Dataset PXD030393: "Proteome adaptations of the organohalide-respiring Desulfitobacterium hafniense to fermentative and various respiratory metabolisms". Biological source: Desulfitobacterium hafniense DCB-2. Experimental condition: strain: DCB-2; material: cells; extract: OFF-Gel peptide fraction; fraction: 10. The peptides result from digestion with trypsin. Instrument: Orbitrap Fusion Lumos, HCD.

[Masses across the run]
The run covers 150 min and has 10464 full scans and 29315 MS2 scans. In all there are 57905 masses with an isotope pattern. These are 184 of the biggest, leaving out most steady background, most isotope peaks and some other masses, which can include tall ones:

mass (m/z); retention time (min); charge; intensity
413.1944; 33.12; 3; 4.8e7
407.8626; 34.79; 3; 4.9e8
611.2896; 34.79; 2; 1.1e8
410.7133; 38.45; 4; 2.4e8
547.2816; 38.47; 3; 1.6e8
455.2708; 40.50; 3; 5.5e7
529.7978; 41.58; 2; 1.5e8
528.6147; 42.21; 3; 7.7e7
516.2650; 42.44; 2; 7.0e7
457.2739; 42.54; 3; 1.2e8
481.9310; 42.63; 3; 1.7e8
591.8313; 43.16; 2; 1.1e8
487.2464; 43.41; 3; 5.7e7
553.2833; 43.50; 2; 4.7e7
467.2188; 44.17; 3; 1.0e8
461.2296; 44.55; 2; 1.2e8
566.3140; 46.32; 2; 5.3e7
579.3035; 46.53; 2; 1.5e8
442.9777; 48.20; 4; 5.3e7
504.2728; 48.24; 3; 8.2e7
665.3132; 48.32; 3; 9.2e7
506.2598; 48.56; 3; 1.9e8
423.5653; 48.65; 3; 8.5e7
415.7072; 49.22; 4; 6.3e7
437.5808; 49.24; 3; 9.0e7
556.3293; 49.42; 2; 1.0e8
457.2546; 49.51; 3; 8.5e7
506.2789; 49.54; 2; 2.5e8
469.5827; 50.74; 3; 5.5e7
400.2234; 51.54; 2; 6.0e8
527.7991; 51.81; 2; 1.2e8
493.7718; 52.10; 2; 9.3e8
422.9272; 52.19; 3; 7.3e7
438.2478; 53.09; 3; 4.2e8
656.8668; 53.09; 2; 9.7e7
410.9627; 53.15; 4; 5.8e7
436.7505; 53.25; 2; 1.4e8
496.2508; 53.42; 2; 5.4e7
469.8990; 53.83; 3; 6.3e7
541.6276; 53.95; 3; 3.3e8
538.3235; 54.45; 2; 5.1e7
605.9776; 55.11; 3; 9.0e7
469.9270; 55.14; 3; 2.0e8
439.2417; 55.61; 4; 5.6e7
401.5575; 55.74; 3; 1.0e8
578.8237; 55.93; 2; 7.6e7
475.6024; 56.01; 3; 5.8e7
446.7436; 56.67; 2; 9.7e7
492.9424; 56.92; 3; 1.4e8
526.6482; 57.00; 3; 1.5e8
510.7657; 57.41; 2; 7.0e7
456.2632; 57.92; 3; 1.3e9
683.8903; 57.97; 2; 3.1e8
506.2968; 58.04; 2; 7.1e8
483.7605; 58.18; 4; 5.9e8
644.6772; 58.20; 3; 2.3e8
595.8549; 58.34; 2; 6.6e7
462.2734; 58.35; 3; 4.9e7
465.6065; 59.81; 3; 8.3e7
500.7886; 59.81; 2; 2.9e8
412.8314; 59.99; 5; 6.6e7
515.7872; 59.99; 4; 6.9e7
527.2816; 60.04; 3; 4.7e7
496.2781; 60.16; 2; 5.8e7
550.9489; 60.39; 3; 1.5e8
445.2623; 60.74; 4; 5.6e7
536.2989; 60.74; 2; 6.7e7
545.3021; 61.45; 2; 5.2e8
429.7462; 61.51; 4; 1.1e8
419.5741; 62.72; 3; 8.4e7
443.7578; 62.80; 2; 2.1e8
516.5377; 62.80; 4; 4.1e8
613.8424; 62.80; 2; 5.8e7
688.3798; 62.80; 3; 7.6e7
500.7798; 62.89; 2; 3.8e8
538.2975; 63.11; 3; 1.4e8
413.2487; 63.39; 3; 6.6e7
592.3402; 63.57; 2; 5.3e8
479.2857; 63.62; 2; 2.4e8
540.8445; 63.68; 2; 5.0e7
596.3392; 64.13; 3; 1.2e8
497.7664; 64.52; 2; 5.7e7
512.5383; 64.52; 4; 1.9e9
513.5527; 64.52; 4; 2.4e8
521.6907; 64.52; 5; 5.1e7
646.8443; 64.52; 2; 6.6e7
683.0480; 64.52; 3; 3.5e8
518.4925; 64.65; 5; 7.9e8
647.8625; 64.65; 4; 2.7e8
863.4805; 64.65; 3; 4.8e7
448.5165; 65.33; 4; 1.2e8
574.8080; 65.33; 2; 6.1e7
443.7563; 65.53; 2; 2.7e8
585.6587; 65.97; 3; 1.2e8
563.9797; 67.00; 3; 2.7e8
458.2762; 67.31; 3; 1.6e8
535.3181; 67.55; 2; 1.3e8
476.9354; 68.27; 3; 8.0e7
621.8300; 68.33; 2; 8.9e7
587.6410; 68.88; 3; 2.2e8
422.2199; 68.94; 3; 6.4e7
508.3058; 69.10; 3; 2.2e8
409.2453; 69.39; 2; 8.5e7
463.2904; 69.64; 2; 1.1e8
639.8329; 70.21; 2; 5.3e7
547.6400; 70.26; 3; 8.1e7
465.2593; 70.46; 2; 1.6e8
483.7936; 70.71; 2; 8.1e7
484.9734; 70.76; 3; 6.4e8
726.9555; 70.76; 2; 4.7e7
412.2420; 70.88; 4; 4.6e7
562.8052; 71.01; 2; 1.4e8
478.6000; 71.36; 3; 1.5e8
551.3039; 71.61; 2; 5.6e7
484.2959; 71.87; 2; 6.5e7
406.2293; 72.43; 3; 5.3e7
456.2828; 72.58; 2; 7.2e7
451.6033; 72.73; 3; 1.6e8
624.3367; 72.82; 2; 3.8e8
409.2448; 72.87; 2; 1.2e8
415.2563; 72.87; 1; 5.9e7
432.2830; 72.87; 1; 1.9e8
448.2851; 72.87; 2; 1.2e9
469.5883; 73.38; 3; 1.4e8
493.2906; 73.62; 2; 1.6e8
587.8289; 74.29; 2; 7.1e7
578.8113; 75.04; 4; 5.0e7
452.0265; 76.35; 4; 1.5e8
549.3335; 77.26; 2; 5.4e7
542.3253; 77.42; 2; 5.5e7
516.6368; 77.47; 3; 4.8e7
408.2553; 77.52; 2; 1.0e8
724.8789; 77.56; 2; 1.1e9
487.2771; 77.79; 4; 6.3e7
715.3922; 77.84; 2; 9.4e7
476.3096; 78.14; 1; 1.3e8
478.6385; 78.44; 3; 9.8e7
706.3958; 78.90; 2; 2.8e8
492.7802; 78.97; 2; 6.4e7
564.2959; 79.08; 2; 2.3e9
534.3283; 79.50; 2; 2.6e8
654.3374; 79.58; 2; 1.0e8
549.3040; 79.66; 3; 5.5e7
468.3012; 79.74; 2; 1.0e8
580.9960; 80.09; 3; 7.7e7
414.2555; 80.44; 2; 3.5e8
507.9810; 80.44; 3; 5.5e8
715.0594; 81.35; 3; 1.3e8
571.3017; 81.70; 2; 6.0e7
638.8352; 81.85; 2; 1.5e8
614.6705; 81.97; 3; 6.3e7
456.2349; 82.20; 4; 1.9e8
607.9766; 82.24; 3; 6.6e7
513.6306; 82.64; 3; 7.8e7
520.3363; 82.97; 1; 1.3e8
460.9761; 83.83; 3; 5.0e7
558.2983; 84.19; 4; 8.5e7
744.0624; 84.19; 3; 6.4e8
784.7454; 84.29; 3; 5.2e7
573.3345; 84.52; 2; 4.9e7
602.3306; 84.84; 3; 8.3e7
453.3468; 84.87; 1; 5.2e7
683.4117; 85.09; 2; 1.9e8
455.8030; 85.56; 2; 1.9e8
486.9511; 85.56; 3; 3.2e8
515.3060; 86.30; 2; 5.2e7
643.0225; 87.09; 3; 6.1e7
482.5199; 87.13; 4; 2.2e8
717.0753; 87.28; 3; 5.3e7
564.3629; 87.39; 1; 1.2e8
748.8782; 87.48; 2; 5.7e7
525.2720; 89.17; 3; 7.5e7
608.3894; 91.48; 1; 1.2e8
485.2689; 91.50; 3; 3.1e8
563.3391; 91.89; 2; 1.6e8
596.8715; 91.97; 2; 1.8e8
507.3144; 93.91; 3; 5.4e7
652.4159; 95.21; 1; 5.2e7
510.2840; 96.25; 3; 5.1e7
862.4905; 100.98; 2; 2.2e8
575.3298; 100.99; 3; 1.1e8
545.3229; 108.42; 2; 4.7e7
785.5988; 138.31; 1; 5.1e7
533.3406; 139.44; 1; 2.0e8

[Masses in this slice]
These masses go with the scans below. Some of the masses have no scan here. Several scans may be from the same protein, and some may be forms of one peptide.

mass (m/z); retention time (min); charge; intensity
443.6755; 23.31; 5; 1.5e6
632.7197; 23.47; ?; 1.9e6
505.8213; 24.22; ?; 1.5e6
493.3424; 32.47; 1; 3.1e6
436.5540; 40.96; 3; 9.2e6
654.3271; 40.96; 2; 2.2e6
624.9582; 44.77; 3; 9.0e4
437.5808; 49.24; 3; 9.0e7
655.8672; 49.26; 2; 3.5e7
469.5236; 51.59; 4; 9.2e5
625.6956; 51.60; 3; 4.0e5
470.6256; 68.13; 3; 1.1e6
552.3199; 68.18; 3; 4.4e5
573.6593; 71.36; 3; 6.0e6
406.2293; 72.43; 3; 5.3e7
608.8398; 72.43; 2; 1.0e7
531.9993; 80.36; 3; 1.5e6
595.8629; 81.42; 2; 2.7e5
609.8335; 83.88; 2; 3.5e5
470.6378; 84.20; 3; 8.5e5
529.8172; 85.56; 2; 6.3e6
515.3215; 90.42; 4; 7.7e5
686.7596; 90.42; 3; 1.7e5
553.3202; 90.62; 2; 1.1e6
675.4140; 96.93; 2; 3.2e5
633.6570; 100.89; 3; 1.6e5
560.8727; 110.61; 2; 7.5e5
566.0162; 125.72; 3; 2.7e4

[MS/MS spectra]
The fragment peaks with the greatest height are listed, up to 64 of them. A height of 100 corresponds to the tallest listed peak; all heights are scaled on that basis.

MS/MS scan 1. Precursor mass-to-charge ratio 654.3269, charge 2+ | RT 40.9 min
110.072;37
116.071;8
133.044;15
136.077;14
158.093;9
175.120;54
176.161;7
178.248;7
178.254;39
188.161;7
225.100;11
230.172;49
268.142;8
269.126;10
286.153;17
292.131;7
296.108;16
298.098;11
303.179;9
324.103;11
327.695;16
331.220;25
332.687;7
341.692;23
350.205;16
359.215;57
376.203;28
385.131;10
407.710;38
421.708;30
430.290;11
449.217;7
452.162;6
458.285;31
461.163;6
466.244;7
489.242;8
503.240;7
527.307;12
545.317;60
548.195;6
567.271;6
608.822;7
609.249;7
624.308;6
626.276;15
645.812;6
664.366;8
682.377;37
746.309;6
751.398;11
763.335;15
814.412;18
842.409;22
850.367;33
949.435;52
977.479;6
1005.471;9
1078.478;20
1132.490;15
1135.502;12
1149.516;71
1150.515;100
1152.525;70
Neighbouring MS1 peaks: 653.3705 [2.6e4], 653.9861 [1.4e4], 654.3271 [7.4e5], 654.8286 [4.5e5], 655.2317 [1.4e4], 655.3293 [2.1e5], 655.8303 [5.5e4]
Peptide: [TMT6plex]-EVSHC[Carbamidomethyl]YQR
How sure: 99%
From: siroheme decarboxylase (Dhaf_3349, B8G2L7)
Fragment matches: 110.072 [imm(H)] | 133.044 [imm(C(cam))] | 136.077 [imm(Y)] | 158.093 [y1-NH3] | 175.120 [y1] | 225.100 [int SH] | 230.172 [intact tag] | 286.153 [y2-NH3] | 292.131 [int YQ] | 296.108 [int C[Carbamidomethyl]Y-CO] | 298.098 [int HC[Carbamidomethyl]] | 303.179 [y2] | 324.103 [int C[Carbamidomethyl]Y] | 331.220 [a1] | 332.687 [b4-H2O^2] | 341.692 [b4^2] | 359.215 [b1] | 385.131 [int SHC[Carbamidomethyl]] | 421.708 [b5^2] | 430.290 [a2] | 449.217 [y3-NH3] | 452.162 [int C[Carbamidomethyl]YQ] | 458.285 [b2] | 461.163 [int HC[Carbamidomethyl]Y] | 466.244 [y3] | 503.240 [b6^2] | 527.307 [b3-H2O] | 545.317 [b3] | 548.195 [int SHC[Carbamidomethyl]Y] | 567.271 [b7^2] | 609.249 [y4-NH3] | 626.276 [y4] | 645.812 [p-NH3^2] | 664.366 [b4-H2O] | 682.377 [b4] | 746.309 [y5-NH3] | 763.335 [y5] | 814.412 [a5] | 842.409 [b5] | 850.367 [y6] | 949.435 [y7] | 977.479 [a6] | 1005.471 [b6]

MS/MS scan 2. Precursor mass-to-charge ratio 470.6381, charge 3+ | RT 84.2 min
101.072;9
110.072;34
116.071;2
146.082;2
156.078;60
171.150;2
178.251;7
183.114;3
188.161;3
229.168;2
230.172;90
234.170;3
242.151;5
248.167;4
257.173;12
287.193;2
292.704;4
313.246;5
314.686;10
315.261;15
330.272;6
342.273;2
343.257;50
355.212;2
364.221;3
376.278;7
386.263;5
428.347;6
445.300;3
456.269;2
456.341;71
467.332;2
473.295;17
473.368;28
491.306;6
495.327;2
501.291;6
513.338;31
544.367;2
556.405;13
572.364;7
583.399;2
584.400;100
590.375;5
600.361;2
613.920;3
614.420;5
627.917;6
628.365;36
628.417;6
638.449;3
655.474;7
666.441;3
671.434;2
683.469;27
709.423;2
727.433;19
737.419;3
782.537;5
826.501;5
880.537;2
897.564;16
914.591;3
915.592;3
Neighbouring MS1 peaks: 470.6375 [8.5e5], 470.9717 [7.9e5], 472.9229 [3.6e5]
Peptide: [TMT6plex]-LLQVVDK[TMT6plex]H
How sure: 99%
From: Cell division protein FtsZ (ftsZ, B8FT51)
Fragment matches: 101.072 [imm(Q)] | 110.072 [imm(H)] | 156.078 [y1] | 230.172 [intact tag] | 242.151 [int LQ] | 257.173 [y2^2] | 314.686 [y3^2] | 315.261 [a1] | 343.257 [b1] | 355.212 [y4-H2O^2] | 364.221 [y4^2] | 428.347 [a2] | 445.300 [int DK[TMT6plex]-CO] | 456.341 [b2] | 473.295 [int DK[TMT6plex]] | 495.327 [y2-H2O] | 513.338 [y2] | 556.405 [a3] | 572.364 [int VDK[TMT6plex]] | 584.400 [b3] | 627.917 [b7^2] | 628.365 [y3] | 628.417 [b7^2+i] | 655.474 [a4] | 666.441 [b4-NH3] | 671.434 [int VVDK[TMT6plex]] | 683.469 [b4] | 709.423 [y4-H2O] | 727.433 [y4] | 782.537 [b5] | 826.501 [y5] | 880.537 [b6-NH3] | 897.564 [b6]

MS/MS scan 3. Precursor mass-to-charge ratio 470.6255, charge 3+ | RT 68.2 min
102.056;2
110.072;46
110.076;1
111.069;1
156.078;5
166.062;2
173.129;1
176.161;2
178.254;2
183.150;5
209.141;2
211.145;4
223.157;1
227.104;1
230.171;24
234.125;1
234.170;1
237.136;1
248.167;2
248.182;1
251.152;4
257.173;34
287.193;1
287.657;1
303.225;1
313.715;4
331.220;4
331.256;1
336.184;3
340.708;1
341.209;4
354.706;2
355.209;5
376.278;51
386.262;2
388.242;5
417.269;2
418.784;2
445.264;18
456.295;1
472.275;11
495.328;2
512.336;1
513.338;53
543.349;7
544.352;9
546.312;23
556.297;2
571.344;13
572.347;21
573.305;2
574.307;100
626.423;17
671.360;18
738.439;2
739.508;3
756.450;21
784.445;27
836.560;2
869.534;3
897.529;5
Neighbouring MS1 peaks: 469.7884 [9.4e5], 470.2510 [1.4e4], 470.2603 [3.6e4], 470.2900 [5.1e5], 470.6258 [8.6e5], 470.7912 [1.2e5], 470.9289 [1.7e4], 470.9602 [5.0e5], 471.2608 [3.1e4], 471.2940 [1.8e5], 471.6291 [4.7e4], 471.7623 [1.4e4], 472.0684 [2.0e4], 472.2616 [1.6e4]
Peptide: [TMT6plex]-TGGEPLLHK[TMT6plex]
How sure: 99%
From: Radical SAM domain protein (Dhaf_2925, B8FYM5)
Fragment matches: 102.056 [imm(E)] | 110.072 [imm(H)] | 183.150 [int PL-CO] | 211.145 [int PL] | 223.157 [int LH-CO] | 227.104 [int EP] | 230.171 [intact tag] | 251.152 [int LH] | 257.173 [y2^2] | 303.225 [a1] | 313.715 [y3^2] | 331.220 [b1] | 376.278 [y1] | 388.242 [b2] | 417.269 [a3] | 418.784 [y5^2] | 445.264 [b3] | 495.328 [y2-H2O] | 513.338 [y2] | 546.312 [a4] | 556.297 [b4-H2O] | 574.307 [b4] | 626.423 [y3] | 671.360 [b5] | 739.508 [y4] | 756.450 [a6] | 784.445 [b6] | 836.560 [y5] | 869.534 [a7] | 897.529 [b7]

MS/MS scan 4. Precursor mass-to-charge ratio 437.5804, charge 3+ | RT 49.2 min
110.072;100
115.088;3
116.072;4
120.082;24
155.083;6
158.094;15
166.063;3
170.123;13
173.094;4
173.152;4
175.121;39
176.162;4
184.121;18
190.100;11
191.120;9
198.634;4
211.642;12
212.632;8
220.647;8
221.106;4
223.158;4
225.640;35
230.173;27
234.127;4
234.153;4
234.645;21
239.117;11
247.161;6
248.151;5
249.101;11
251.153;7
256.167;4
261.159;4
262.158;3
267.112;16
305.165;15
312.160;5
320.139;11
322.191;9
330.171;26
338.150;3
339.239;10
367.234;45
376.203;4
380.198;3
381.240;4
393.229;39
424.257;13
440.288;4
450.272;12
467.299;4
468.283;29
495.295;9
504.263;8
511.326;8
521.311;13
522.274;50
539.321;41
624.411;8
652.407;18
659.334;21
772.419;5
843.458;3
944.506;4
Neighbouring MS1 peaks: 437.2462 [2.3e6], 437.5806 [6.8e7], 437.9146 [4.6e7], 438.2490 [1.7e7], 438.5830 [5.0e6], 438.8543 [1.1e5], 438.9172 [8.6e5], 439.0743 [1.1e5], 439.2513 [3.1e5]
Peptide: [TMT6plex]-HTALHEAFR
How sure: 99%
From: Cell division protein FtsZ (ftsZ, B8FT51)
Fragment matches: 110.072 [imm(H)] | 120.082 [imm(F)] | 155.083 [int TA-H2O] | 158.094 [y1-NH3] | 173.094 [int TA] | 175.121 [y1] | 184.121 [b1^2] | 223.158 [int LH-CO] | 225.640 [b2-H2O^2] | 230.173 [intact tag] | 234.645 [b2^2] | 239.117 [int HE-CO] | 249.101 [int HE-H2O] | 251.153 [int LH] | 261.159 [b3-H2O^2] | 267.112 [int HE] | 305.165 [y2-NH3] | 320.139 [int HEA-H2O] | 322.191 [y2] | 330.171 [y5^2] | 338.150 [int HEA] | 339.239 [a1] | 367.234 [b1] | 376.203 [y3-NH3] | 380.198 [int LHE] | 393.229 [y3] | 440.288 [a2] | 450.272 [b2-H2O] | 468.283 [b2] | 504.263 [y4-H2O] | 511.326 [a3] | 521.311 [b3-H2O] | 522.274 [y4] | 539.321 [b3] | 624.411 [a4] | 652.407 [b4] | 659.334 [y5] | 772.419 [y6] | 843.458 [y7] | 944.506 [y8]

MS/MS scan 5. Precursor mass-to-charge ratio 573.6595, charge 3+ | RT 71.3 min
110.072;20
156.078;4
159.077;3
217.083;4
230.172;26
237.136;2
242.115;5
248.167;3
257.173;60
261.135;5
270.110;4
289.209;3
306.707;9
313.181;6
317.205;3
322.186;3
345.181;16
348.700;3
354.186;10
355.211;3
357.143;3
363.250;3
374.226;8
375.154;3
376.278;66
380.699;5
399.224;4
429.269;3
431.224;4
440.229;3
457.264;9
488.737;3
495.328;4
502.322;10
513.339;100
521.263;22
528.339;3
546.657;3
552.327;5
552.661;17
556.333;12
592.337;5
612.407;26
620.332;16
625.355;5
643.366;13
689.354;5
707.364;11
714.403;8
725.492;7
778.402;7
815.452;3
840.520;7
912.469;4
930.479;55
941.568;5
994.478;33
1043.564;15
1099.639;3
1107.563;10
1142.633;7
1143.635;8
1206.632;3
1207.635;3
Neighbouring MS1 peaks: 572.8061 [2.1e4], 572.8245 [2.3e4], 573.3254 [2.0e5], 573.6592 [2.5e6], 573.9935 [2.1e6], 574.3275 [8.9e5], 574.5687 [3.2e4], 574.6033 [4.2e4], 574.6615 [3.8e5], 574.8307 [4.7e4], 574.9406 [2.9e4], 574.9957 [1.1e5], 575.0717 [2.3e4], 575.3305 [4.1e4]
Peptide: [TMT6plex]-SGM[Oxidation]VSATDLVHK[TMT6plex]
How sure: 99%
From: Putative PAS/PAC sensor protein (Dhaf_1612, B8FPD5)
Fragment matches: 110.072 [imm(H)] | 159.077 [int SA] | 217.083 [int TD] | 230.172 [intact tag] | 237.136 [int VH] | 257.173 [y2^2] | 289.209 [a1] | 306.707 [y3^2] | 317.205 [b1] | 363.250 [y4^2] | 374.226 [b2] | 375.154 [int SATD] | 376.278 [y1] | 457.264 [b3-CH4SO] | 495.328 [y2-H2O] | 513.339 [y2] | 521.263 [b3] | 552.327 [p-CH4SO^3] | 556.333 [b4-CH4SO] | 592.337 [a4] | 612.407 [y3] | 620.332 [b4] | 643.366 [b5-CH4SO] | 689.354 [b5-H2O] | 707.364 [b5] | 714.403 [b6-CH4SO] | 725.492 [y4] | 778.402 [b6] | 815.452 [b7-CH4SO] | 840.520 [y5] | 930.479 [b8-CH4SO] | 941.568 [y6] | 994.478 [b8] | 1043.564 [b9-CH4SO] | 1099.639 [y8] | 1107.563 [b9] | 1142.633 [b10-CH4SO] | 1143.635 [b10-CH4SO+i] | 1206.632 [b10] | 1207.635 [b10+i]

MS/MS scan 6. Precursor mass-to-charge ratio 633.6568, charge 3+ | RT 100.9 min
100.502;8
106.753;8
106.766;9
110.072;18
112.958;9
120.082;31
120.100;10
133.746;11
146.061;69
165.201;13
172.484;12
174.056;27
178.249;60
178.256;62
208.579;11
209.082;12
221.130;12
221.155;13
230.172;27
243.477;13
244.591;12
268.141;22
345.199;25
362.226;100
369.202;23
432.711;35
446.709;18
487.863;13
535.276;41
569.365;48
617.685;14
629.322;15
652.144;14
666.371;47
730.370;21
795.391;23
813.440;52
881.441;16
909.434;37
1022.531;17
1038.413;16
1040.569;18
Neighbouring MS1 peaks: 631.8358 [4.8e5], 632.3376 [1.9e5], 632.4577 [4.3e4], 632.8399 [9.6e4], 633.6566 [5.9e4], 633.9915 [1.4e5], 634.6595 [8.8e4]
Peptide: [TMT6plex]-DW[Trp->Kynurenin]PYNLFTM[Oxidation]IHGR
How sure: 90%
From: siroheme decarboxylase (Dhaf_3349, B8G2L7)
Fragment matches: 110.072 [imm(H)] | 120.082 [imm(F)] | 230.172 [intact tag] | 345.199 [b1] | 369.202 [y3] | 535.276 [b2] | 629.322 [y5] | 666.371 [y6-CH4SO] | 730.370 [y6] | 795.391 [b4] | 813.440 [y7-CH4SO] | 881.441 [a5] | 909.434 [b5] | 1040.569 [y9-CH4SO]

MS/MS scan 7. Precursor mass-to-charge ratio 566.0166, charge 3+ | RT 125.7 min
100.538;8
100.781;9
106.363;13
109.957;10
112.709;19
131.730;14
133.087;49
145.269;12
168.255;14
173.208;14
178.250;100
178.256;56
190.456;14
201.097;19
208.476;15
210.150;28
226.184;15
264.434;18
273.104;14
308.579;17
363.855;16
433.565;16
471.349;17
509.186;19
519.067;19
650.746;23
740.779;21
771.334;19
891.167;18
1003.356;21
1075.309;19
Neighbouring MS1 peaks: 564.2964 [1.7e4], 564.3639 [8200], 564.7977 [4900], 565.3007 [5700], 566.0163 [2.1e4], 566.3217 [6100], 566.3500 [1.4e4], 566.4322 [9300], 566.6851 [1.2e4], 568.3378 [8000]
Peptide: unknown

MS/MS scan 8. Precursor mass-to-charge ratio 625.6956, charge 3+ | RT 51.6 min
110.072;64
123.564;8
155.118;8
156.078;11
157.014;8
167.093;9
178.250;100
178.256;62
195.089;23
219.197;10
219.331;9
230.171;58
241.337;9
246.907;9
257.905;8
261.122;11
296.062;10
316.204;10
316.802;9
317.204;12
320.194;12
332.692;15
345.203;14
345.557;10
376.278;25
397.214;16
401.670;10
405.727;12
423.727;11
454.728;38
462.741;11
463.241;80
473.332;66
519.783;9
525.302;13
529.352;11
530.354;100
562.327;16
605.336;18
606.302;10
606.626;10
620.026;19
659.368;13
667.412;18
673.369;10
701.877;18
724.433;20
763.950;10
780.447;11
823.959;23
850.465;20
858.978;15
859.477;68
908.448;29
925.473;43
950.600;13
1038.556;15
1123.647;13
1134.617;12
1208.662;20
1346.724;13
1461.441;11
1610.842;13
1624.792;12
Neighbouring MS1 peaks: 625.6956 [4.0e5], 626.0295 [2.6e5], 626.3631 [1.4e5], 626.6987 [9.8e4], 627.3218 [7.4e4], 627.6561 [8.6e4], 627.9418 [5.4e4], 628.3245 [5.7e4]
Peptide: [TMT6plex]-SAHREDLIGHGPK[TMT6plex]
How sure: 99%
From: Radical SAM domain protein (Dhaf_3126, B8G088)
Fragment matches: 110.072 [imm(H)] | 167.093 [int GH-CO] | 195.089 [int GH] | 230.171 [intact tag] | 317.204 [b1] | 332.692 [b4-NH3^2] | 376.278 [y1] | 397.214 [b5-NH3^2] | 405.727 [b5^2] | 454.728 [b6-NH3^2] | 463.241 [b6^2] | 473.332 [y2] | 519.783 [b7^2] | 525.302 [b3] | 530.354 [y3] | 620.026 [p-NH3^3] | 667.412 [y4] | 673.369 [b10^2] | 701.877 [b11^2] | 724.433 [y5] | 908.448 [b6-NH3] | 925.473 [b6] | 950.600 [y7] | 1038.556 [b7] | 1134.617 [b8-NH3] | 1208.662 [b9]

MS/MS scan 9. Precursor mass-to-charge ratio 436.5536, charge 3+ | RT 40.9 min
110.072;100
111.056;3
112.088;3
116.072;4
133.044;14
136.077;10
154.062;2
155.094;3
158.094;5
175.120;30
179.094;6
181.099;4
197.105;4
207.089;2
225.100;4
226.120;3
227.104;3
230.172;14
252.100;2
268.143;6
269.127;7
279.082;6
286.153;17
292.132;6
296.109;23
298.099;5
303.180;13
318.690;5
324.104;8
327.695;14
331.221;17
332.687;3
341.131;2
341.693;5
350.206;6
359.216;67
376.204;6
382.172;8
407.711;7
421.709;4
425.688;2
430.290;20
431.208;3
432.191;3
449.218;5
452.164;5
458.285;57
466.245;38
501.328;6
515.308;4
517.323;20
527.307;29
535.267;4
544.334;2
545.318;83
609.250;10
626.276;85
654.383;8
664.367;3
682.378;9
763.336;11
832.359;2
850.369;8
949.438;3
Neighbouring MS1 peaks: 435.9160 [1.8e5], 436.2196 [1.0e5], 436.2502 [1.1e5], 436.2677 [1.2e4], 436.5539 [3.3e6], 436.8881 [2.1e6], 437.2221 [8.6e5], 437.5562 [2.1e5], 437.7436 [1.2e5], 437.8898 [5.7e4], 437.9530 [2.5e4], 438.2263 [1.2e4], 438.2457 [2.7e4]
Same neutral mass as scan 1, in a different charge state and at about the same time. The peaks in common include that scan's b5^2, y1, y2, y3, y4, y5, y6 and y7.
Peptide: [TMT6plex]-EVSHC[Carbamidomethyl]YQR
How sure: 99%
From: siroheme decarboxylase (Dhaf_3349, B8G2L7)
Fragment matches: 110.072 [imm(H)] | 112.088 [imm(R-NH3)] | 133.044 [imm(C(cam))] | 136.077 [imm(Y)] | 158.094 [y1-NH3] | 175.120 [y1] | 197.105 [int SH-CO] | 207.089 [int SH-H2O] | 225.100 [int SH] | 230.172 [intact tag] | 286.153 [y2-NH3] | 292.132 [int YQ] | 296.109 [int C[Carbamidomethyl]Y-CO] | 298.099 [int HC[Carbamidomethyl]] | 303.180 [y2] | 324.104 [int C[Carbamidomethyl]Y] | 331.221 [a1] | 332.687 [b4-H2O^2] | 341.693 [b4^2] | 359.216 [b1] | 382.172 [y5^2] | 421.709 [b5^2] | 425.688 [y6^2] | 430.290 [a2] | 449.218 [y3-NH3] | 452.164 [int C[Carbamidomethyl]YQ] | 458.285 [b2] | 466.245 [y3] | 517.323 [a3] | 527.307 [b3-H2O] | 545.318 [b3] | 609.250 [y4-NH3] | 626.276 [y4] | 654.383 [a4] | 664.367 [b4-H2O] | 682.378 [b4] | 763.336 [y5] | 832.359 [y6-H2O] | 850.369 [y6] | 949.438 [y7]

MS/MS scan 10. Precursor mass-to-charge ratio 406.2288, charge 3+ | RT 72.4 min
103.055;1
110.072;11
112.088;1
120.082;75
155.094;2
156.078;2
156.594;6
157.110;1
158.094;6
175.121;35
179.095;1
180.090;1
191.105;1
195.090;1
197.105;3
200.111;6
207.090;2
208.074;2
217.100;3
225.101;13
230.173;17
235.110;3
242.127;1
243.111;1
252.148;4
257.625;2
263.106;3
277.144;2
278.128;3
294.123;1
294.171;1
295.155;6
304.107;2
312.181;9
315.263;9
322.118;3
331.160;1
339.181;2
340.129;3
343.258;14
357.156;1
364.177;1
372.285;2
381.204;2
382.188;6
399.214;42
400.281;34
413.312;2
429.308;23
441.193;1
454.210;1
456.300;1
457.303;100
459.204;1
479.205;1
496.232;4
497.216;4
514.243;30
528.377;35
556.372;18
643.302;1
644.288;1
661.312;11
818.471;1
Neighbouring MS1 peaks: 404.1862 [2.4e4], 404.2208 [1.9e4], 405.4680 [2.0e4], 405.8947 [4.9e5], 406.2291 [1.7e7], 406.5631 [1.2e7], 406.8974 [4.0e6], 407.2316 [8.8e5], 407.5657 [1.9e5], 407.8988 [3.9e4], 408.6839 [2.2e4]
Peptide: [TMT6plex]-LGGVFDSHR
How sure: 99%
From: siroheme decarboxylase (Dhaf_3349, B8G2L7)
Fragment matches: 110.072 [imm(H)] | 112.088 [imm(R-NH3)] | 120.082 [imm(F)] | 156.594 [y2^2] | 157.110 [y1-H2O] | 158.094 [y1-NH3] | 175.121 [y1] | 191.105 [y3-H2O^2] | 197.105 [int SH-CO] | 200.111 [y3^2] | 207.090 [int SH-H2O] | 225.101 [int SH] | 230.173 [intact tag] | 235.110 [int FD-CO] | 257.625 [y4^2] | 263.106 [int FD] | 294.171 [y2-H2O] | 295.155 [y2-NH3] | 312.181 [y2] | 315.263 [a1] | 322.118 [int DSH-H2O] | 331.160 [y5^2] | 340.129 [int DSH] | 343.258 [b1] | 372.285 [a2] | 381.204 [y3-H2O] | 382.188 [y3-NH3] | 399.214 [y3] | 400.281 [b2] | 429.308 [a3] | 457.303 [b3] | 496.232 [y4-H2O] | 497.216 [y4-NH3] | 514.243 [y4] | 528.377 [a4] | 556.372 [b4] | 643.302 [y5-H2O] | 644.288 [y5-NH3] | 661.312 [y5] | 818.471 [b6]

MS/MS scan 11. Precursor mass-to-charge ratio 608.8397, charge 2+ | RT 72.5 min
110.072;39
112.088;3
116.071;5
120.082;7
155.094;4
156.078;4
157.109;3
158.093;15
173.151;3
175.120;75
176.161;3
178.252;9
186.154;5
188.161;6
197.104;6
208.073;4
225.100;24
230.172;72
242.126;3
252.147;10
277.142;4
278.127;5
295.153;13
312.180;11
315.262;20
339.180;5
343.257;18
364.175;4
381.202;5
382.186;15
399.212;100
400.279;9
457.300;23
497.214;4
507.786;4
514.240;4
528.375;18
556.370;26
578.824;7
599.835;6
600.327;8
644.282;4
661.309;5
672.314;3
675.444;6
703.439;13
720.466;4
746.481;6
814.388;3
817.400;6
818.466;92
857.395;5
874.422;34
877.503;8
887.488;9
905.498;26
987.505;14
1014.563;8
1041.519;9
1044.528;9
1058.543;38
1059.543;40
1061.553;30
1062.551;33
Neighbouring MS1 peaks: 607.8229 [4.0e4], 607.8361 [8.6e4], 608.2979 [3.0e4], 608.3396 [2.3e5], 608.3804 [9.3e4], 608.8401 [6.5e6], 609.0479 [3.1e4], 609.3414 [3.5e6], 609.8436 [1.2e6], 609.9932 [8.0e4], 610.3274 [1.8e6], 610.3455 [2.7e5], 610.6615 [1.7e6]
Same neutral mass as scan 10, in a different charge state and at about the same time. Shared peaks include scan 10's b3, b4, b6, y1, y2, y3, y4 and y5.
Peptide: [TMT6plex]-LGGVFDSHR
How sure: 99%
From: siroheme decarboxylase (Dhaf_3349, B8G2L7)
Fragment matches: 110.072 [imm(H)] | 112.088 [imm(R-NH3)] | 120.082 [imm(F)] | 157.109 [y1-H2O] | 158.093 [y1-NH3] | 175.120 [y1] | 197.104 [int SH-CO] | 225.100 [int SH] | 230.172 [intact tag] | 295.153 [y2-NH3] | 312.180 [y2] | 315.262 [a1] | 343.257 [b1] | 381.202 [y3-H2O] | 382.186 [y3-NH3] | 399.212 [y3] | 400.279 [b2] | 457.300 [b3] | 497.214 [y4-NH3] | 514.240 [y4] | 528.375 [a4] | 556.370 [b4] | 599.835 [p-H2O^2] | 600.327 [p-NH3^2] | 644.282 [y5-NH3] | 661.309 [y5] | 675.444 [a5] | 703.439 [b5] | 817.400 [y7] | 818.466 [b6] | 857.395 [y8-NH3] | 874.422 [y8] | 877.503 [a7] | 887.488 [b7-H2O] | 905.498 [b7]

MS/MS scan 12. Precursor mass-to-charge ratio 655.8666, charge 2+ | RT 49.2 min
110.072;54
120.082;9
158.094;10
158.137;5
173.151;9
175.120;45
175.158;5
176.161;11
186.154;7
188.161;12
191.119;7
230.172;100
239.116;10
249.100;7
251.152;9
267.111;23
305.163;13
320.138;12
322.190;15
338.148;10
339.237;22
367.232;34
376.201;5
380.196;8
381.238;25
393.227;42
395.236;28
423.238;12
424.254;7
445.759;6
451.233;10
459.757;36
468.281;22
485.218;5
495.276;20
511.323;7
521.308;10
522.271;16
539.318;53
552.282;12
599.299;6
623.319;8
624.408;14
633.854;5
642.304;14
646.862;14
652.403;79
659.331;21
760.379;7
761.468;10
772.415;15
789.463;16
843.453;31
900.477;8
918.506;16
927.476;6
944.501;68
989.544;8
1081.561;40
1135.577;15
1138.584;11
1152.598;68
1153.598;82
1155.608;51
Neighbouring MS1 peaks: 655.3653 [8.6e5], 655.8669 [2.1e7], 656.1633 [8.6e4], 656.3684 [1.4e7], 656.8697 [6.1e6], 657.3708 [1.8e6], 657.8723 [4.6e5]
The same neutral mass as scan 4, in a different charge state and at about the same time. The peaks in common include that scan's y1, y2, y3, y4, y5, y6, y7 and y8.
Peptide: [TMT6plex]-HTALHEAFR
How sure: 99%
From: Cell division protein FtsZ (ftsZ, B8FT51)
Fragment matches: 110.072 [imm(H)] | 120.082 [imm(F)] | 158.094 [y1-NH3] | 175.120 [y1] | 230.172 [intact tag] | 239.116 [int HE-CO] | 249.100 [int HE-H2O] | 251.152 [int LH] | 267.111 [int HE] | 305.163 [y2-NH3] | 320.138 [int HEA-H2O] | 322.190 [y2] | 338.148 [int HEA] | 339.237 [a1] | 367.232 [b1] | 376.201 [y3-NH3] | 380.196 [int LHE] | 393.227 [y3] | 395.236 [b5^2] | 423.238 [int TALH] | 451.233 [int ALHE] | 459.757 [b6^2] | 468.281 [b2] | 485.218 [int HEAF] | 495.276 [b7^2] | 511.323 [a3] | 521.308 [b3-H2O] | 522.271 [y4] | 539.318 [b3] | 624.408 [a4] | 642.304 [y5-NH3] | 646.862 [p-H2O^2] | 652.403 [b4] | 659.331 [y5] | 761.468 [a5] | 772.415 [y6] | 789.463 [b5] | 843.453 [y7] | 918.506 [b6] | 927.476 [y8-NH3] | 944.501 [y8] | 989.544 [b7]

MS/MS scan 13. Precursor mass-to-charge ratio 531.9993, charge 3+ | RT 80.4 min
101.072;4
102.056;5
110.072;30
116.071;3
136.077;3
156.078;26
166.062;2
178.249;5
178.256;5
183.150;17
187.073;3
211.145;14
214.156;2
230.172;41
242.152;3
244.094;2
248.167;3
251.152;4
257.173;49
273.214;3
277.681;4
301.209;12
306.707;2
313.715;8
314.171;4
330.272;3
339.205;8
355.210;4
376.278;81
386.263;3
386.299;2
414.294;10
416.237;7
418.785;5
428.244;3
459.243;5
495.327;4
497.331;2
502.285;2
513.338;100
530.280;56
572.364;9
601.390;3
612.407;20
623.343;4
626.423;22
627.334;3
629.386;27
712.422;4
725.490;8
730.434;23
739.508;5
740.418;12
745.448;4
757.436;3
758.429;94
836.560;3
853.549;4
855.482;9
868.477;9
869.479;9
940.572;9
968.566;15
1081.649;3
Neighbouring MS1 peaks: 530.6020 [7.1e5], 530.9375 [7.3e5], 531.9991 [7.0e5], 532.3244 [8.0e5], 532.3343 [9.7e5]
Relative to scan 3, this peptide measures about 184.12 Da heavier. Shared peaks include that scan's y1, y2, y2^2, y3, y3^2, y4, y5 and y5^2. Shifted by that mass: scan 3's b2 to 572.364 (b4 here), b3 to 629.386 (b5 here), b4 to 758.429 (b6 here), b5 to 855.482 (b7 here), b6 to 968.566 (b8 here).
Peptide: [TMT6plex]-ALTGGEPLLHK[TMT6plex]
How sure: 99%
From: Radical SAM domain protein (Dhaf_2925, B8FYM5)
Fragment matches: 102.056 [imm(E)] | 110.072 [imm(H)] | 183.150 [int PL-CO] | 187.073 [int GE] | 211.145 [int PL] | 230.172 [intact tag] | 244.094 [int GGE] | 251.152 [int LH] | 257.173 [y2^2] | 273.214 [a1] | 301.209 [b1] | 313.715 [y3^2] | 376.278 [y1] | 386.299 [a2] | 414.294 [b2] | 418.785 [y5^2] | 495.327 [y2-H2O] | 497.331 [b3-H2O] | 513.338 [y2] | 572.364 [b4] | 601.390 [a5] | 626.423 [y3] | 629.386 [b5] | 730.434 [a6] | 739.508 [y4] | 740.418 [b6-H2O] | 758.429 [b6] | 836.560 [y5] | 855.482 [b7] | 940.572 [a8] | 968.566 [b8] | 1081.649 [b9]

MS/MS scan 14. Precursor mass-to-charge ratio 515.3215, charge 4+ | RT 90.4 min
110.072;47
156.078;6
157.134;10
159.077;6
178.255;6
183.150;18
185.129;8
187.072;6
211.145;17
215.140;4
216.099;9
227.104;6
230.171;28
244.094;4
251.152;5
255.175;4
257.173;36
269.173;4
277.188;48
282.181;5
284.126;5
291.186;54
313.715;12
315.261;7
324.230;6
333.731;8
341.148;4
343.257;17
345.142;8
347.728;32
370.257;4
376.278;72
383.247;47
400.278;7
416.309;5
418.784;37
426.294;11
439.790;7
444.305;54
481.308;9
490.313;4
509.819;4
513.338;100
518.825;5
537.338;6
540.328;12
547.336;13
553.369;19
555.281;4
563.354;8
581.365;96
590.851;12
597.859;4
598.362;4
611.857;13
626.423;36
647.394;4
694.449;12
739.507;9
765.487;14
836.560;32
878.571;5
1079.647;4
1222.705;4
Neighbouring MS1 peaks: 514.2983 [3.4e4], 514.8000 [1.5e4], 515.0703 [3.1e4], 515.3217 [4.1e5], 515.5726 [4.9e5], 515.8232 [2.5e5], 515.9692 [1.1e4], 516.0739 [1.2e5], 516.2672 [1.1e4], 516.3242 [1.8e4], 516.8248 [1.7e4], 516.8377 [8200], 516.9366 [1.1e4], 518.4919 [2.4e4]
Relative to scan 13, the neutral mass is about 464.28 Da heavier. Shared peaks include that scan's y1, y2, y2^2, y3, y3^2, y4, y5 and y5^2. Moved by the same mass: scan 13's b1 to 765.487 (b5 here), b2 to 878.571 (b6 here), b6 to 1222.705 (b10 here).
Peptide: [TMT6plex]-LTHLALTGGEPLLHK[TMT6plex]
How sure: 99%
From: Radical SAM domain protein (Dhaf_2925, B8FYM5)
Fragment matches: 110.072 [imm(H)] | 157.134 [int LA-CO] | 159.077 [int TG] | 183.150 [int PL-CO] | 185.129 [int LA] | 187.072 [int GE] | 211.145 [int PL] | 215.140 [int LT] | 216.099 [int TGG] | 227.104 [int EP] | 230.171 [intact tag] | 244.094 [int GGE] | 251.152 [int HL] | 257.173 [y2^2] | 282.181 [b3-H2O^2] | 284.126 [int GEP] | 291.186 [b3^2] | 313.715 [y3^2] | 315.261 [a1] | 324.230 [int PLL] | 341.148 [int GGEP] | 343.257 [b1] | 345.142 [int TGGE] | 347.728 [b4^2] | 370.257 [y4^2] | 376.278 [y1] | 383.247 [b5^2] | 416.309 [a2] | 418.784 [y5^2] | 426.294 [b2-H2O] | 439.790 [b6^2] | 444.305 [b2] | 481.308 [b7-H2O^2] | 490.313 [b7^2] | 509.819 [b8-H2O^2] | 513.338 [y2] | 518.825 [b8^2] | 540.328 [y8^2] | 547.336 [b9^2] | 553.369 [a3] | 563.354 [b3-H2O] | 581.365 [b3] | 590.851 [y9^2] | 611.857 [b10^2] | 626.423 [y3] | 647.394 [y10^2] | 694.449 [b4] | 739.507 [y4] | 765.487 [b5] | 836.560 [y5] | 878.571 [b6] | 1079.647 [y8] | 1222.705 [b10]

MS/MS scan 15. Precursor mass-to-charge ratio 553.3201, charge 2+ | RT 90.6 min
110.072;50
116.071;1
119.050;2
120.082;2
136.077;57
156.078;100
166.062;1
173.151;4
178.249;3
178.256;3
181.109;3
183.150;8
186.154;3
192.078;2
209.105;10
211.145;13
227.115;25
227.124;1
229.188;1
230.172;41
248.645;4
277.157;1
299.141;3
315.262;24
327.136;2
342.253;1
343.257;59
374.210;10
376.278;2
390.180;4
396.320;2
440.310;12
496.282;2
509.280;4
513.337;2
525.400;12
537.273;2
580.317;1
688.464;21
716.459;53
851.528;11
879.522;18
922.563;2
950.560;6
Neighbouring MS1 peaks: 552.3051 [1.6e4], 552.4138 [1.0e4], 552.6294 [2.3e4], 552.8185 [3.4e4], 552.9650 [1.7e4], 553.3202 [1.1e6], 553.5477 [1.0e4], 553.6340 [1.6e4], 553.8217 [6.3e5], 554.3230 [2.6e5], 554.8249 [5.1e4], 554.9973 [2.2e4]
Peptide: [TMT6plex]-LPLYYAH
How sure: 90%
From: Arylsulfotransferase (Dhaf_3734, B8FRJ0)
Fragment matches: 110.072 [imm(H)] | 136.077 [imm(Y)] | 156.078 [y1] | 183.150 [int PL-CO] | 209.105 [y2-H2O] | 211.145 [int PL] | 227.115 [y2] | 230.172 [intact tag] | 277.157 [int LY] | 299.141 [int YY-CO] | 315.262 [a1] | 327.136 [int YY] | 343.257 [b1] | 374.210 [int PLY] | 390.180 [y3] | 440.310 [b2] | 525.400 [a3] | 537.273 [int PLYY] | 688.464 [a4] | 716.459 [b4] | 851.528 [a5] | 879.522 [b5] | 922.563 [a6] | 950.560 [b6]

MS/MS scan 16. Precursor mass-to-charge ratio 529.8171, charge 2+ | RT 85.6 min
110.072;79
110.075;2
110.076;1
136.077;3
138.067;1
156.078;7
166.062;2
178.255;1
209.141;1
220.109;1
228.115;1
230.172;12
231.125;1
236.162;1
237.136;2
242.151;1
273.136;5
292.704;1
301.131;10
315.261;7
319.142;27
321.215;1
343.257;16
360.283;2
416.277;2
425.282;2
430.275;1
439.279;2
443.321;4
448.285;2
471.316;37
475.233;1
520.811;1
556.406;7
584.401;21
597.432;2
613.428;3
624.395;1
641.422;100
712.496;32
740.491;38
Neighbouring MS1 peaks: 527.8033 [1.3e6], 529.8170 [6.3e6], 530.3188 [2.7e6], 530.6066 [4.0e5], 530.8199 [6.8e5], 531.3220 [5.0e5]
Peptide: [TMT6plex]-LQLGVHY
How sure: 98%
From: Radical SAM domain protein (Dhaf_2925, B8FYM5)
Fragment matches: 110.072 [imm(H)] | 136.077 [imm(Y)] | 209.141 [int VH-CO] | 230.172 [intact tag] | 237.136 [int VH] | 242.151 [int QL] | 301.131 [y2-H2O] | 315.261 [a1] | 319.142 [y2] | 343.257 [b1] | 430.275 [b6-H2O^2] | 439.279 [b6^2] | 443.321 [a2] | 471.316 [b2] | 475.233 [y4] | 520.811 [p-H2O^2] | 556.406 [a3] | 584.401 [b3] | 613.428 [a4] | 624.395 [b4-NH3] | 641.422 [b4] | 712.496 [a5] | 740.491 [b5]

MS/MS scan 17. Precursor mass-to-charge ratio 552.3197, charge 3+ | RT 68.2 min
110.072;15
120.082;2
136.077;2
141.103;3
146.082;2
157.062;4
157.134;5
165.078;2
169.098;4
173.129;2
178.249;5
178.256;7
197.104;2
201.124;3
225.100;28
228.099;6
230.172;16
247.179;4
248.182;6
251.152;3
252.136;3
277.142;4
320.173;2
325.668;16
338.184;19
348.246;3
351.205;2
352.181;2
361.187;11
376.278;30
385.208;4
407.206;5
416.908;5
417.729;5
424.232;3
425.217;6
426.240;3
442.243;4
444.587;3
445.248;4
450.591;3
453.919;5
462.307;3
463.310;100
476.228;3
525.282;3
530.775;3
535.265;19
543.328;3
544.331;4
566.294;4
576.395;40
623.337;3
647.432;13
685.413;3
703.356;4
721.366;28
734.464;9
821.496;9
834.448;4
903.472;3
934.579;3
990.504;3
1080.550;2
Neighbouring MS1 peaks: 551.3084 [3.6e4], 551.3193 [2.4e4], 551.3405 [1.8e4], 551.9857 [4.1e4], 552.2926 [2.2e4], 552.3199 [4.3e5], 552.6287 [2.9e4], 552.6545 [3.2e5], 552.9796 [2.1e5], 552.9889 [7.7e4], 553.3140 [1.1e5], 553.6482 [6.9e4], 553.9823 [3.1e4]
Peptide: SHISQPALSSAISK[TMT6plex]
How sure: 99%
From: Transcriptional regulator, LysR family (Dhaf_4911, B8G0G9)
Fragment matches: 110.072 [imm(H)] | 141.103 [int PA-CO] | 169.098 [int PA] | 173.129 [int IS-CO] | 197.104 [a2] | 201.124 [int IS] | 225.100 [b2] | 230.172 [intact tag] | 251.152 [int HI] | 277.142 [b5^2] | 320.173 [b3-H2O] | 325.668 [b6^2] | 338.184 [b3] | 352.181 [b7-H2O^2] | 361.187 [b7^2] | 376.278 [y1] | 407.206 [b4-H2O] | 417.729 [b8^2] | 425.217 [b4] | 426.240 [int ISQP] | 463.310 [y2] | 535.265 [b5-H2O] | 543.328 [y9-NH3^2] | 576.395 [y3] | 647.432 [y4] | 703.356 [b7-H2O] | 721.366 [b7] | 734.464 [y5] | 821.496 [y6] | 834.448 [b8] | 903.472 [b9-H2O] | 934.579 [y7] | 990.504 [b10-H2O]

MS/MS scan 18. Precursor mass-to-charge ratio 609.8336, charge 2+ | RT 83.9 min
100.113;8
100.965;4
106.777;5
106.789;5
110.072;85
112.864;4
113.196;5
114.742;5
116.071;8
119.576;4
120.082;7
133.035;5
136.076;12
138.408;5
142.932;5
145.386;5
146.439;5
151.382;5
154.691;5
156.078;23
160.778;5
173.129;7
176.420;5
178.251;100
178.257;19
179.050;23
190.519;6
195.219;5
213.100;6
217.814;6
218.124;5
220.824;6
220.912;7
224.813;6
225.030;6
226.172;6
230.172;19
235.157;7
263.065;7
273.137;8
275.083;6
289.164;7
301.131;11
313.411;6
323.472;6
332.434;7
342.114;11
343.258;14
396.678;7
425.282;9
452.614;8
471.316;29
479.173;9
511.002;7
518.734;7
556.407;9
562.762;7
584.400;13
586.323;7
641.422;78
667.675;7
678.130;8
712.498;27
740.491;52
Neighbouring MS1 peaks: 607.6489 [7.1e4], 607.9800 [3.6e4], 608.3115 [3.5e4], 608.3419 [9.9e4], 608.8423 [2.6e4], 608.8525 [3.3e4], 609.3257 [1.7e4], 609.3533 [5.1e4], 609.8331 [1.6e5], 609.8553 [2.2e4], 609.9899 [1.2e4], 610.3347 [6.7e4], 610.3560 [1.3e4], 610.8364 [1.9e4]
Compared with scan 16, this peptide measures about 160.03 Da heavier. Shared peaks include that scan's b1, b2, b3, b4 and b5. Shifted by that mass: scan 16's y2 to 479.173 (y3 here).
Peptide: [TMT6plex]-LQLGVHYC[Carbamidomethyl]
How sure: 99%
From: Radical SAM domain protein (Dhaf_2925, B8FYM5)
Fragment matches: 110.072 [imm(H)] | 136.076 [imm(Y)] | 179.050 [y1] | 230.172 [intact tag] | 273.137 [int HY-CO] | 301.131 [int HY] | 342.114 [y2] | 343.258 [b1] | 471.316 [b2] | 479.173 [y3] | 556.407 [a3] | 584.400 [b3] | 641.422 [b4] | 712.498 [a5] | 740.491 [b5]

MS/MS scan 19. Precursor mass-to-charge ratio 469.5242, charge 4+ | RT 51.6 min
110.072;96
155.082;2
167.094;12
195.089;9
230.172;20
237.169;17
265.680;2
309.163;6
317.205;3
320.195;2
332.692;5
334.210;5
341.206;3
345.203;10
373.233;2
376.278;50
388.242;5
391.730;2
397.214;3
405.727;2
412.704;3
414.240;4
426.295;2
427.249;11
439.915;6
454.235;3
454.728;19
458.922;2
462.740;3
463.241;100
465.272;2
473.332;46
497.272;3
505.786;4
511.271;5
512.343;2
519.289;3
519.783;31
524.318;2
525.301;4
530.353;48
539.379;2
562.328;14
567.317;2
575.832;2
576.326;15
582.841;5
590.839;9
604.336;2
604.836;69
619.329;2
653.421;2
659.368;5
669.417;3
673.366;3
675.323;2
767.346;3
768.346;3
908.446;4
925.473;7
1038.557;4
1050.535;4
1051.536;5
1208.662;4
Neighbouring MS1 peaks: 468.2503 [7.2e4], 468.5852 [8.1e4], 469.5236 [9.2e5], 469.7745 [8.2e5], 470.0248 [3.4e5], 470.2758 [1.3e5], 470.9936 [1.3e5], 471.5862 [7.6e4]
The same neutral mass as scan 8, at another charge and at about the same time. Recurring here: scan 8's b6^2, b7, b7^2, b9, b10^2, y1, y2 and y3.
Peptide: [TMT6plex]-SAHREDLIGHGPK[TMT6plex]
How sure: 99%
From: Radical SAM domain protein (Dhaf_3126, B8G088)
Fragment matches: 110.072 [imm(H)] | 155.082 [int GP] | 167.094 [int GH-CO] | 195.089 [int GH] | 230.172 [intact tag] | 237.169 [y2^2] | 265.680 [y3^2] | 309.163 [b6^3] | 317.205 [b1] | 332.692 [b4-NH3^2] | 334.210 [y4^2] | 341.206 [b4^2] | 376.278 [y1] | 388.242 [b2] | 397.214 [b5-NH3^2] | 405.727 [b5^2] | 454.235 [b6-H2O^2] | 454.728 [b6-NH3^2] | 463.241 [b6^2] | 465.272 [p-NH3^4] | 473.332 [y2] | 511.271 [b7-NH3^2] | 512.343 [y3-H2O] | 519.783 [b7^2] | 524.318 [y8-H2O^2] | 525.301 [b3] | 530.353 [y3] | 567.317 [b8-H2O^2] | 576.326 [b8^2] | 604.836 [b9^2] | 673.366 [b10^2] | 908.446 [b6-NH3] | 925.473 [b6] | 1038.557 [b7] | 1208.662 [b9]

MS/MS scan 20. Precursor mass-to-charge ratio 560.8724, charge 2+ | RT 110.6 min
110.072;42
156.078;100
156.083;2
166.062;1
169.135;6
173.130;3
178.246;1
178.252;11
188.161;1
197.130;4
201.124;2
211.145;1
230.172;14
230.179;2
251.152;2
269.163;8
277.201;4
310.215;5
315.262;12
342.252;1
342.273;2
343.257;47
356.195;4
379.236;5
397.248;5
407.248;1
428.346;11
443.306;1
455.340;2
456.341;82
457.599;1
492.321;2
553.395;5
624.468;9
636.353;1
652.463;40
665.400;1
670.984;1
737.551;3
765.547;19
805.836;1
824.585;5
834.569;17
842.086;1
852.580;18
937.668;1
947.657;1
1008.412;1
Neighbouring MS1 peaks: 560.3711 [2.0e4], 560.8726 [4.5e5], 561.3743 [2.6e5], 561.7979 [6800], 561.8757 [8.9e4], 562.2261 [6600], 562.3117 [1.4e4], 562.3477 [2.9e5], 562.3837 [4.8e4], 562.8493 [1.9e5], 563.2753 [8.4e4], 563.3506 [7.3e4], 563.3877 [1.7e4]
Peptide: [TMT6plex]-LIPVLSIH
How sure: 99%
From: Cardiolipin synthase (Dhaf_1291, B8G229)
Fragment matches: 110.072 [imm(H)] | 156.078 [y1] | 169.135 [int PV-CO] | 173.130 [int LS-CO] | 197.130 [int PV] | 201.124 [int LS] | 211.145 [int IP] | 230.172 [intact tag] | 251.152 [y2-H2O] | 269.163 [y2] | 310.215 [int IPV] | 315.262 [a1] | 343.257 [b1] | 356.195 [y3] | 397.248 [int PVLS] | 428.346 [a2] | 456.341 [b2] | 553.395 [b3] | 624.468 [a4] | 652.463 [b4] | 665.400 [y6] | 737.551 [a5] | 765.547 [b5] | 824.585 [a6] | 834.569 [b6-H2O] | 852.580 [b6] | 947.657 [b7-H2O]

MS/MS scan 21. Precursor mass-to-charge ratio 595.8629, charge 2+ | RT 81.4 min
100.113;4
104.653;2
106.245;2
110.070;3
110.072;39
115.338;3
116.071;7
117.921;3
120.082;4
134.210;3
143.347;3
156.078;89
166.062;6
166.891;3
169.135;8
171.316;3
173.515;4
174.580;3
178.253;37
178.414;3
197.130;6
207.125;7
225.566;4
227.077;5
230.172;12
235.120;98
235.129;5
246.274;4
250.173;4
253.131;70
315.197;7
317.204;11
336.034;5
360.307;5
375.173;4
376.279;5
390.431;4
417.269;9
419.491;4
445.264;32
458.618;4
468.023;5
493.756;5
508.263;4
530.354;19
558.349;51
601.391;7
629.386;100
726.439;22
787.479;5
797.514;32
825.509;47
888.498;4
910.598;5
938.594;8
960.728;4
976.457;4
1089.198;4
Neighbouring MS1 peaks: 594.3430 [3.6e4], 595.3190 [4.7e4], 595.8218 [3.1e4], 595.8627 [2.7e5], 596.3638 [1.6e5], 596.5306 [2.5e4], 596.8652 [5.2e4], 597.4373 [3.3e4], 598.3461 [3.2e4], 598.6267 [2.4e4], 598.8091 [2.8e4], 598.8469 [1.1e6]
Peptide: [TMT6plex]-SQLAPVIPH
How sure: 99%
From: Oxidoreductase/nitrogenase component 1 (Dhaf_1817, B8FQH1)
Fragment matches: 110.072 [imm(H)] | 156.078 [y1] | 169.135 [int PV-CO] | 197.130 [int PV] | 230.172 [intact tag] | 235.120 [y2-H2O] | 253.131 [y2] | 317.204 [b1] | 417.269 [a2] | 445.264 [b2] | 530.354 [a3] | 558.349 [b3] | 601.391 [a4] | 629.386 [b4] | 726.439 [b5] | 797.514 [a6] | 825.509 [b6] | 910.598 [a7] | 938.594 [b7]

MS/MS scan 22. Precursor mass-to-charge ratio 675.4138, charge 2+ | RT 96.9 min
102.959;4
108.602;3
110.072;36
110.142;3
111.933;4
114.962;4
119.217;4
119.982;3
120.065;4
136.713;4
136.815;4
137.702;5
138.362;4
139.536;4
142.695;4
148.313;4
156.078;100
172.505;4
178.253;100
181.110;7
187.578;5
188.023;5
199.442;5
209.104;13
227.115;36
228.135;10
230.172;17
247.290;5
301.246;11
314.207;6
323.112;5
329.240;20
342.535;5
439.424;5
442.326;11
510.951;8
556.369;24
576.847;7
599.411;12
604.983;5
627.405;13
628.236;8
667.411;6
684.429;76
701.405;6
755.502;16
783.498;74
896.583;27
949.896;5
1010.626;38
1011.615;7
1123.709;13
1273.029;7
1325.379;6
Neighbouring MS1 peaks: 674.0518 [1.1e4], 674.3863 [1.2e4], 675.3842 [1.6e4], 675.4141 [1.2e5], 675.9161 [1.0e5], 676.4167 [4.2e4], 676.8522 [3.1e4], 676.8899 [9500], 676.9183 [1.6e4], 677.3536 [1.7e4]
Peptide: [TMT6plex]-VLNAGVLNIAH
How sure: 99%
From: Putative transcriptional regulator, PucR family (Dhaf_1109, B8FZU5)
Fragment matches: 110.072 [imm(H)] | 156.078 [y1] | 209.104 [y2-H2O] | 227.115 [y2] | 228.135 [int LN] | 230.172 [intact tag] | 301.246 [a1] | 329.240 [b1] | 442.326 [b2] | 556.369 [b3] | 599.411 [a4] | 627.405 [b4] | 684.429 [b5] | 755.502 [a6] | 783.498 [b6] | 896.583 [b7] | 1010.626 [b8] | 1123.709 [b9]

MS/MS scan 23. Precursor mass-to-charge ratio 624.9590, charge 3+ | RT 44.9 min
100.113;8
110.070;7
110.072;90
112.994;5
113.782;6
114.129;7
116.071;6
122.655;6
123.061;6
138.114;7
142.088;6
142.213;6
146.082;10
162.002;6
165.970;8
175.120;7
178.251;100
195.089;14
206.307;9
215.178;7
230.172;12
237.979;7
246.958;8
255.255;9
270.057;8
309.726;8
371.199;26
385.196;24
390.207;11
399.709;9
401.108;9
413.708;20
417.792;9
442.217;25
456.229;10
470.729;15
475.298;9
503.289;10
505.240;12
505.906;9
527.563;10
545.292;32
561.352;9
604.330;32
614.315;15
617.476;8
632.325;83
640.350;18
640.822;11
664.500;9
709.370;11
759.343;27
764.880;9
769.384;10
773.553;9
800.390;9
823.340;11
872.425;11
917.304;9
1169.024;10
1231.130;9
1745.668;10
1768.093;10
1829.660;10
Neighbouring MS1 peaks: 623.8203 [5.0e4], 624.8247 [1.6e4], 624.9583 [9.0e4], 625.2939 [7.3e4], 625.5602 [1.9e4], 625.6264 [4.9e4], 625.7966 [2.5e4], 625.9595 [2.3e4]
Peptide: [TMT6plex]-C[Carbamidomethyl]LHC[Carbamidomethyl]HIGSNEM[Oxidation]NR
How sure: 98%
From: NADH:flavin oxidoreductase/NADH oxidase (Dhaf_1659, B8FPP1)
Fragment matches: 110.072 [imm(H)] | 175.120 [y1] | 230.172 [intact tag] | 390.207 [b1] | 475.298 [a2] | 503.289 [b2] | 640.350 [b3] | 759.343 [y7-CH4SO] | 800.390 [b4] | 823.340 [y7] | 872.425 [y8-CH4SO]

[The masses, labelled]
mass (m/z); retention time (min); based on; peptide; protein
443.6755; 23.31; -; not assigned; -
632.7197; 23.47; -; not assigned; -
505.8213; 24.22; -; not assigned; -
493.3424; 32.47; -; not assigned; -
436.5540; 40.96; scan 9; [TMT6plex]-EVSHC[Carbamidomethyl]YQR; siroheme decarboxylase (B8G2L7)
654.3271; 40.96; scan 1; [TMT6plex]-EVSHC[Carbamidomethyl]YQR; siroheme decarboxylase (B8G2L7)
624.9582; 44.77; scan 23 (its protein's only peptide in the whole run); [TMT6plex]-C[Carbamidomethyl]LHC[Carbamidomethyl]HIGSNEM[Oxidation]NR; NADH:flavin oxidoreductase/NADH oxidase (B8FPP1) (rests on one peptide)
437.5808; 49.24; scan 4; [TMT6plex]-HTALHEAFR; ftsZ
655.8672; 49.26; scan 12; [TMT6plex]-HTALHEAFR; ftsZ
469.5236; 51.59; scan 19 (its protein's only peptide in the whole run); [TMT6plex]-SAHREDLIGHGPK[TMT6plex]; Radical SAM domain protein (B8G088) (rests on one peptide)
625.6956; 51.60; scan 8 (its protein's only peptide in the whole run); [TMT6plex]-SAHREDLIGHGPK[TMT6plex]; Radical SAM domain protein (B8G088) (rests on one peptide)
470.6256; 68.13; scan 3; [TMT6plex]-TGGEPLLHK[TMT6plex]; Radical SAM domain protein (B8FYM5)
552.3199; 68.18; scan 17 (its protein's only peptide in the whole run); SHISQPALSSAISK[TMT6plex]; Transcriptional regulator, LysR family (B8G0G9) (rests on one peptide)
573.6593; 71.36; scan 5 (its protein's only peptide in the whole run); [TMT6plex]-SGM[Oxidation]VSATDLVHK[TMT6plex]; Putative PAS/PAC sensor protein (B8FPD5) (rests on one peptide)
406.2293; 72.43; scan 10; [TMT6plex]-LGGVFDSHR; siroheme decarboxylase (B8G2L7)
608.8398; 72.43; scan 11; [TMT6plex]-LGGVFDSHR; siroheme decarboxylase (B8G2L7)
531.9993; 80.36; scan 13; [TMT6plex]-ALTGGEPLLHK[TMT6plex]; Radical SAM domain protein (B8FYM5)
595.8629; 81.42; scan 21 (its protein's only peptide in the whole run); [TMT6plex]-SQLAPVIPH; Oxidoreductase/nitrogenase component 1 (B8FQH1) (rests on one peptide)
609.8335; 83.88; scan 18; [TMT6plex]-LQLGVHYC[Carbamidomethyl]; Radical SAM domain protein (B8FYM5)
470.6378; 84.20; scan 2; [TMT6plex]-LLQVVDK[TMT6plex]H; ftsZ
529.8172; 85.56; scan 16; [TMT6plex]-LQLGVHY; Radical SAM domain protein (B8FYM5)
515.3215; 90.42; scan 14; [TMT6plex]-LTHLALTGGEPLLHK[TMT6plex]; Radical SAM domain protein (B8FYM5)
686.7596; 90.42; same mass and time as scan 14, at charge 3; [TMT6plex]-LTHLALTGGEPLLHK[TMT6plex]; Radical SAM domain protein (B8FYM5)
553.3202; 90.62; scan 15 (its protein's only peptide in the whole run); [TMT6plex]-LPLYYAH; Arylsulfotransferase (B8FRJ0) (rests on one peptide)
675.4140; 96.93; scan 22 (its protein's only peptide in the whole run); [TMT6plex]-VLNAGVLNIAH; Putative transcriptional regulator, PucR family (B8FZU5) (rests on one peptide)
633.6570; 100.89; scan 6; [TMT6plex]-DW[Trp->Kynurenin]PYNLFTM[Oxidation]IHGR; siroheme decarboxylase (B8G2L7)
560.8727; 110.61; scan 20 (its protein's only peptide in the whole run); [TMT6plex]-LIPVLSIH; Cardiolipin synthase (B8G229) (rests on one peptide)
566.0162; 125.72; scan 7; not assigned; -

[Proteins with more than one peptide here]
- Scans 1, 6, 9, 10 and 11: 3 peptides of siroheme decarboxylase (Dhaf_3349, B8G2L7). These scans cover residues 53-61, 270-277 and 282-294 of its 337 residues.
- Scans 2, 4 and 12: 2 peptides of Cell division protein FtsZ (ftsZ, B8FT51). These scans cover residues 169-184 of its 353 residues.
- Scans 3, 13, 14, 16 and 18: 5 peptides of Radical SAM domain protein (Dhaf_2925, B8FYM5). These scans cover residues 138-152 and 315-322 of its 440 residues.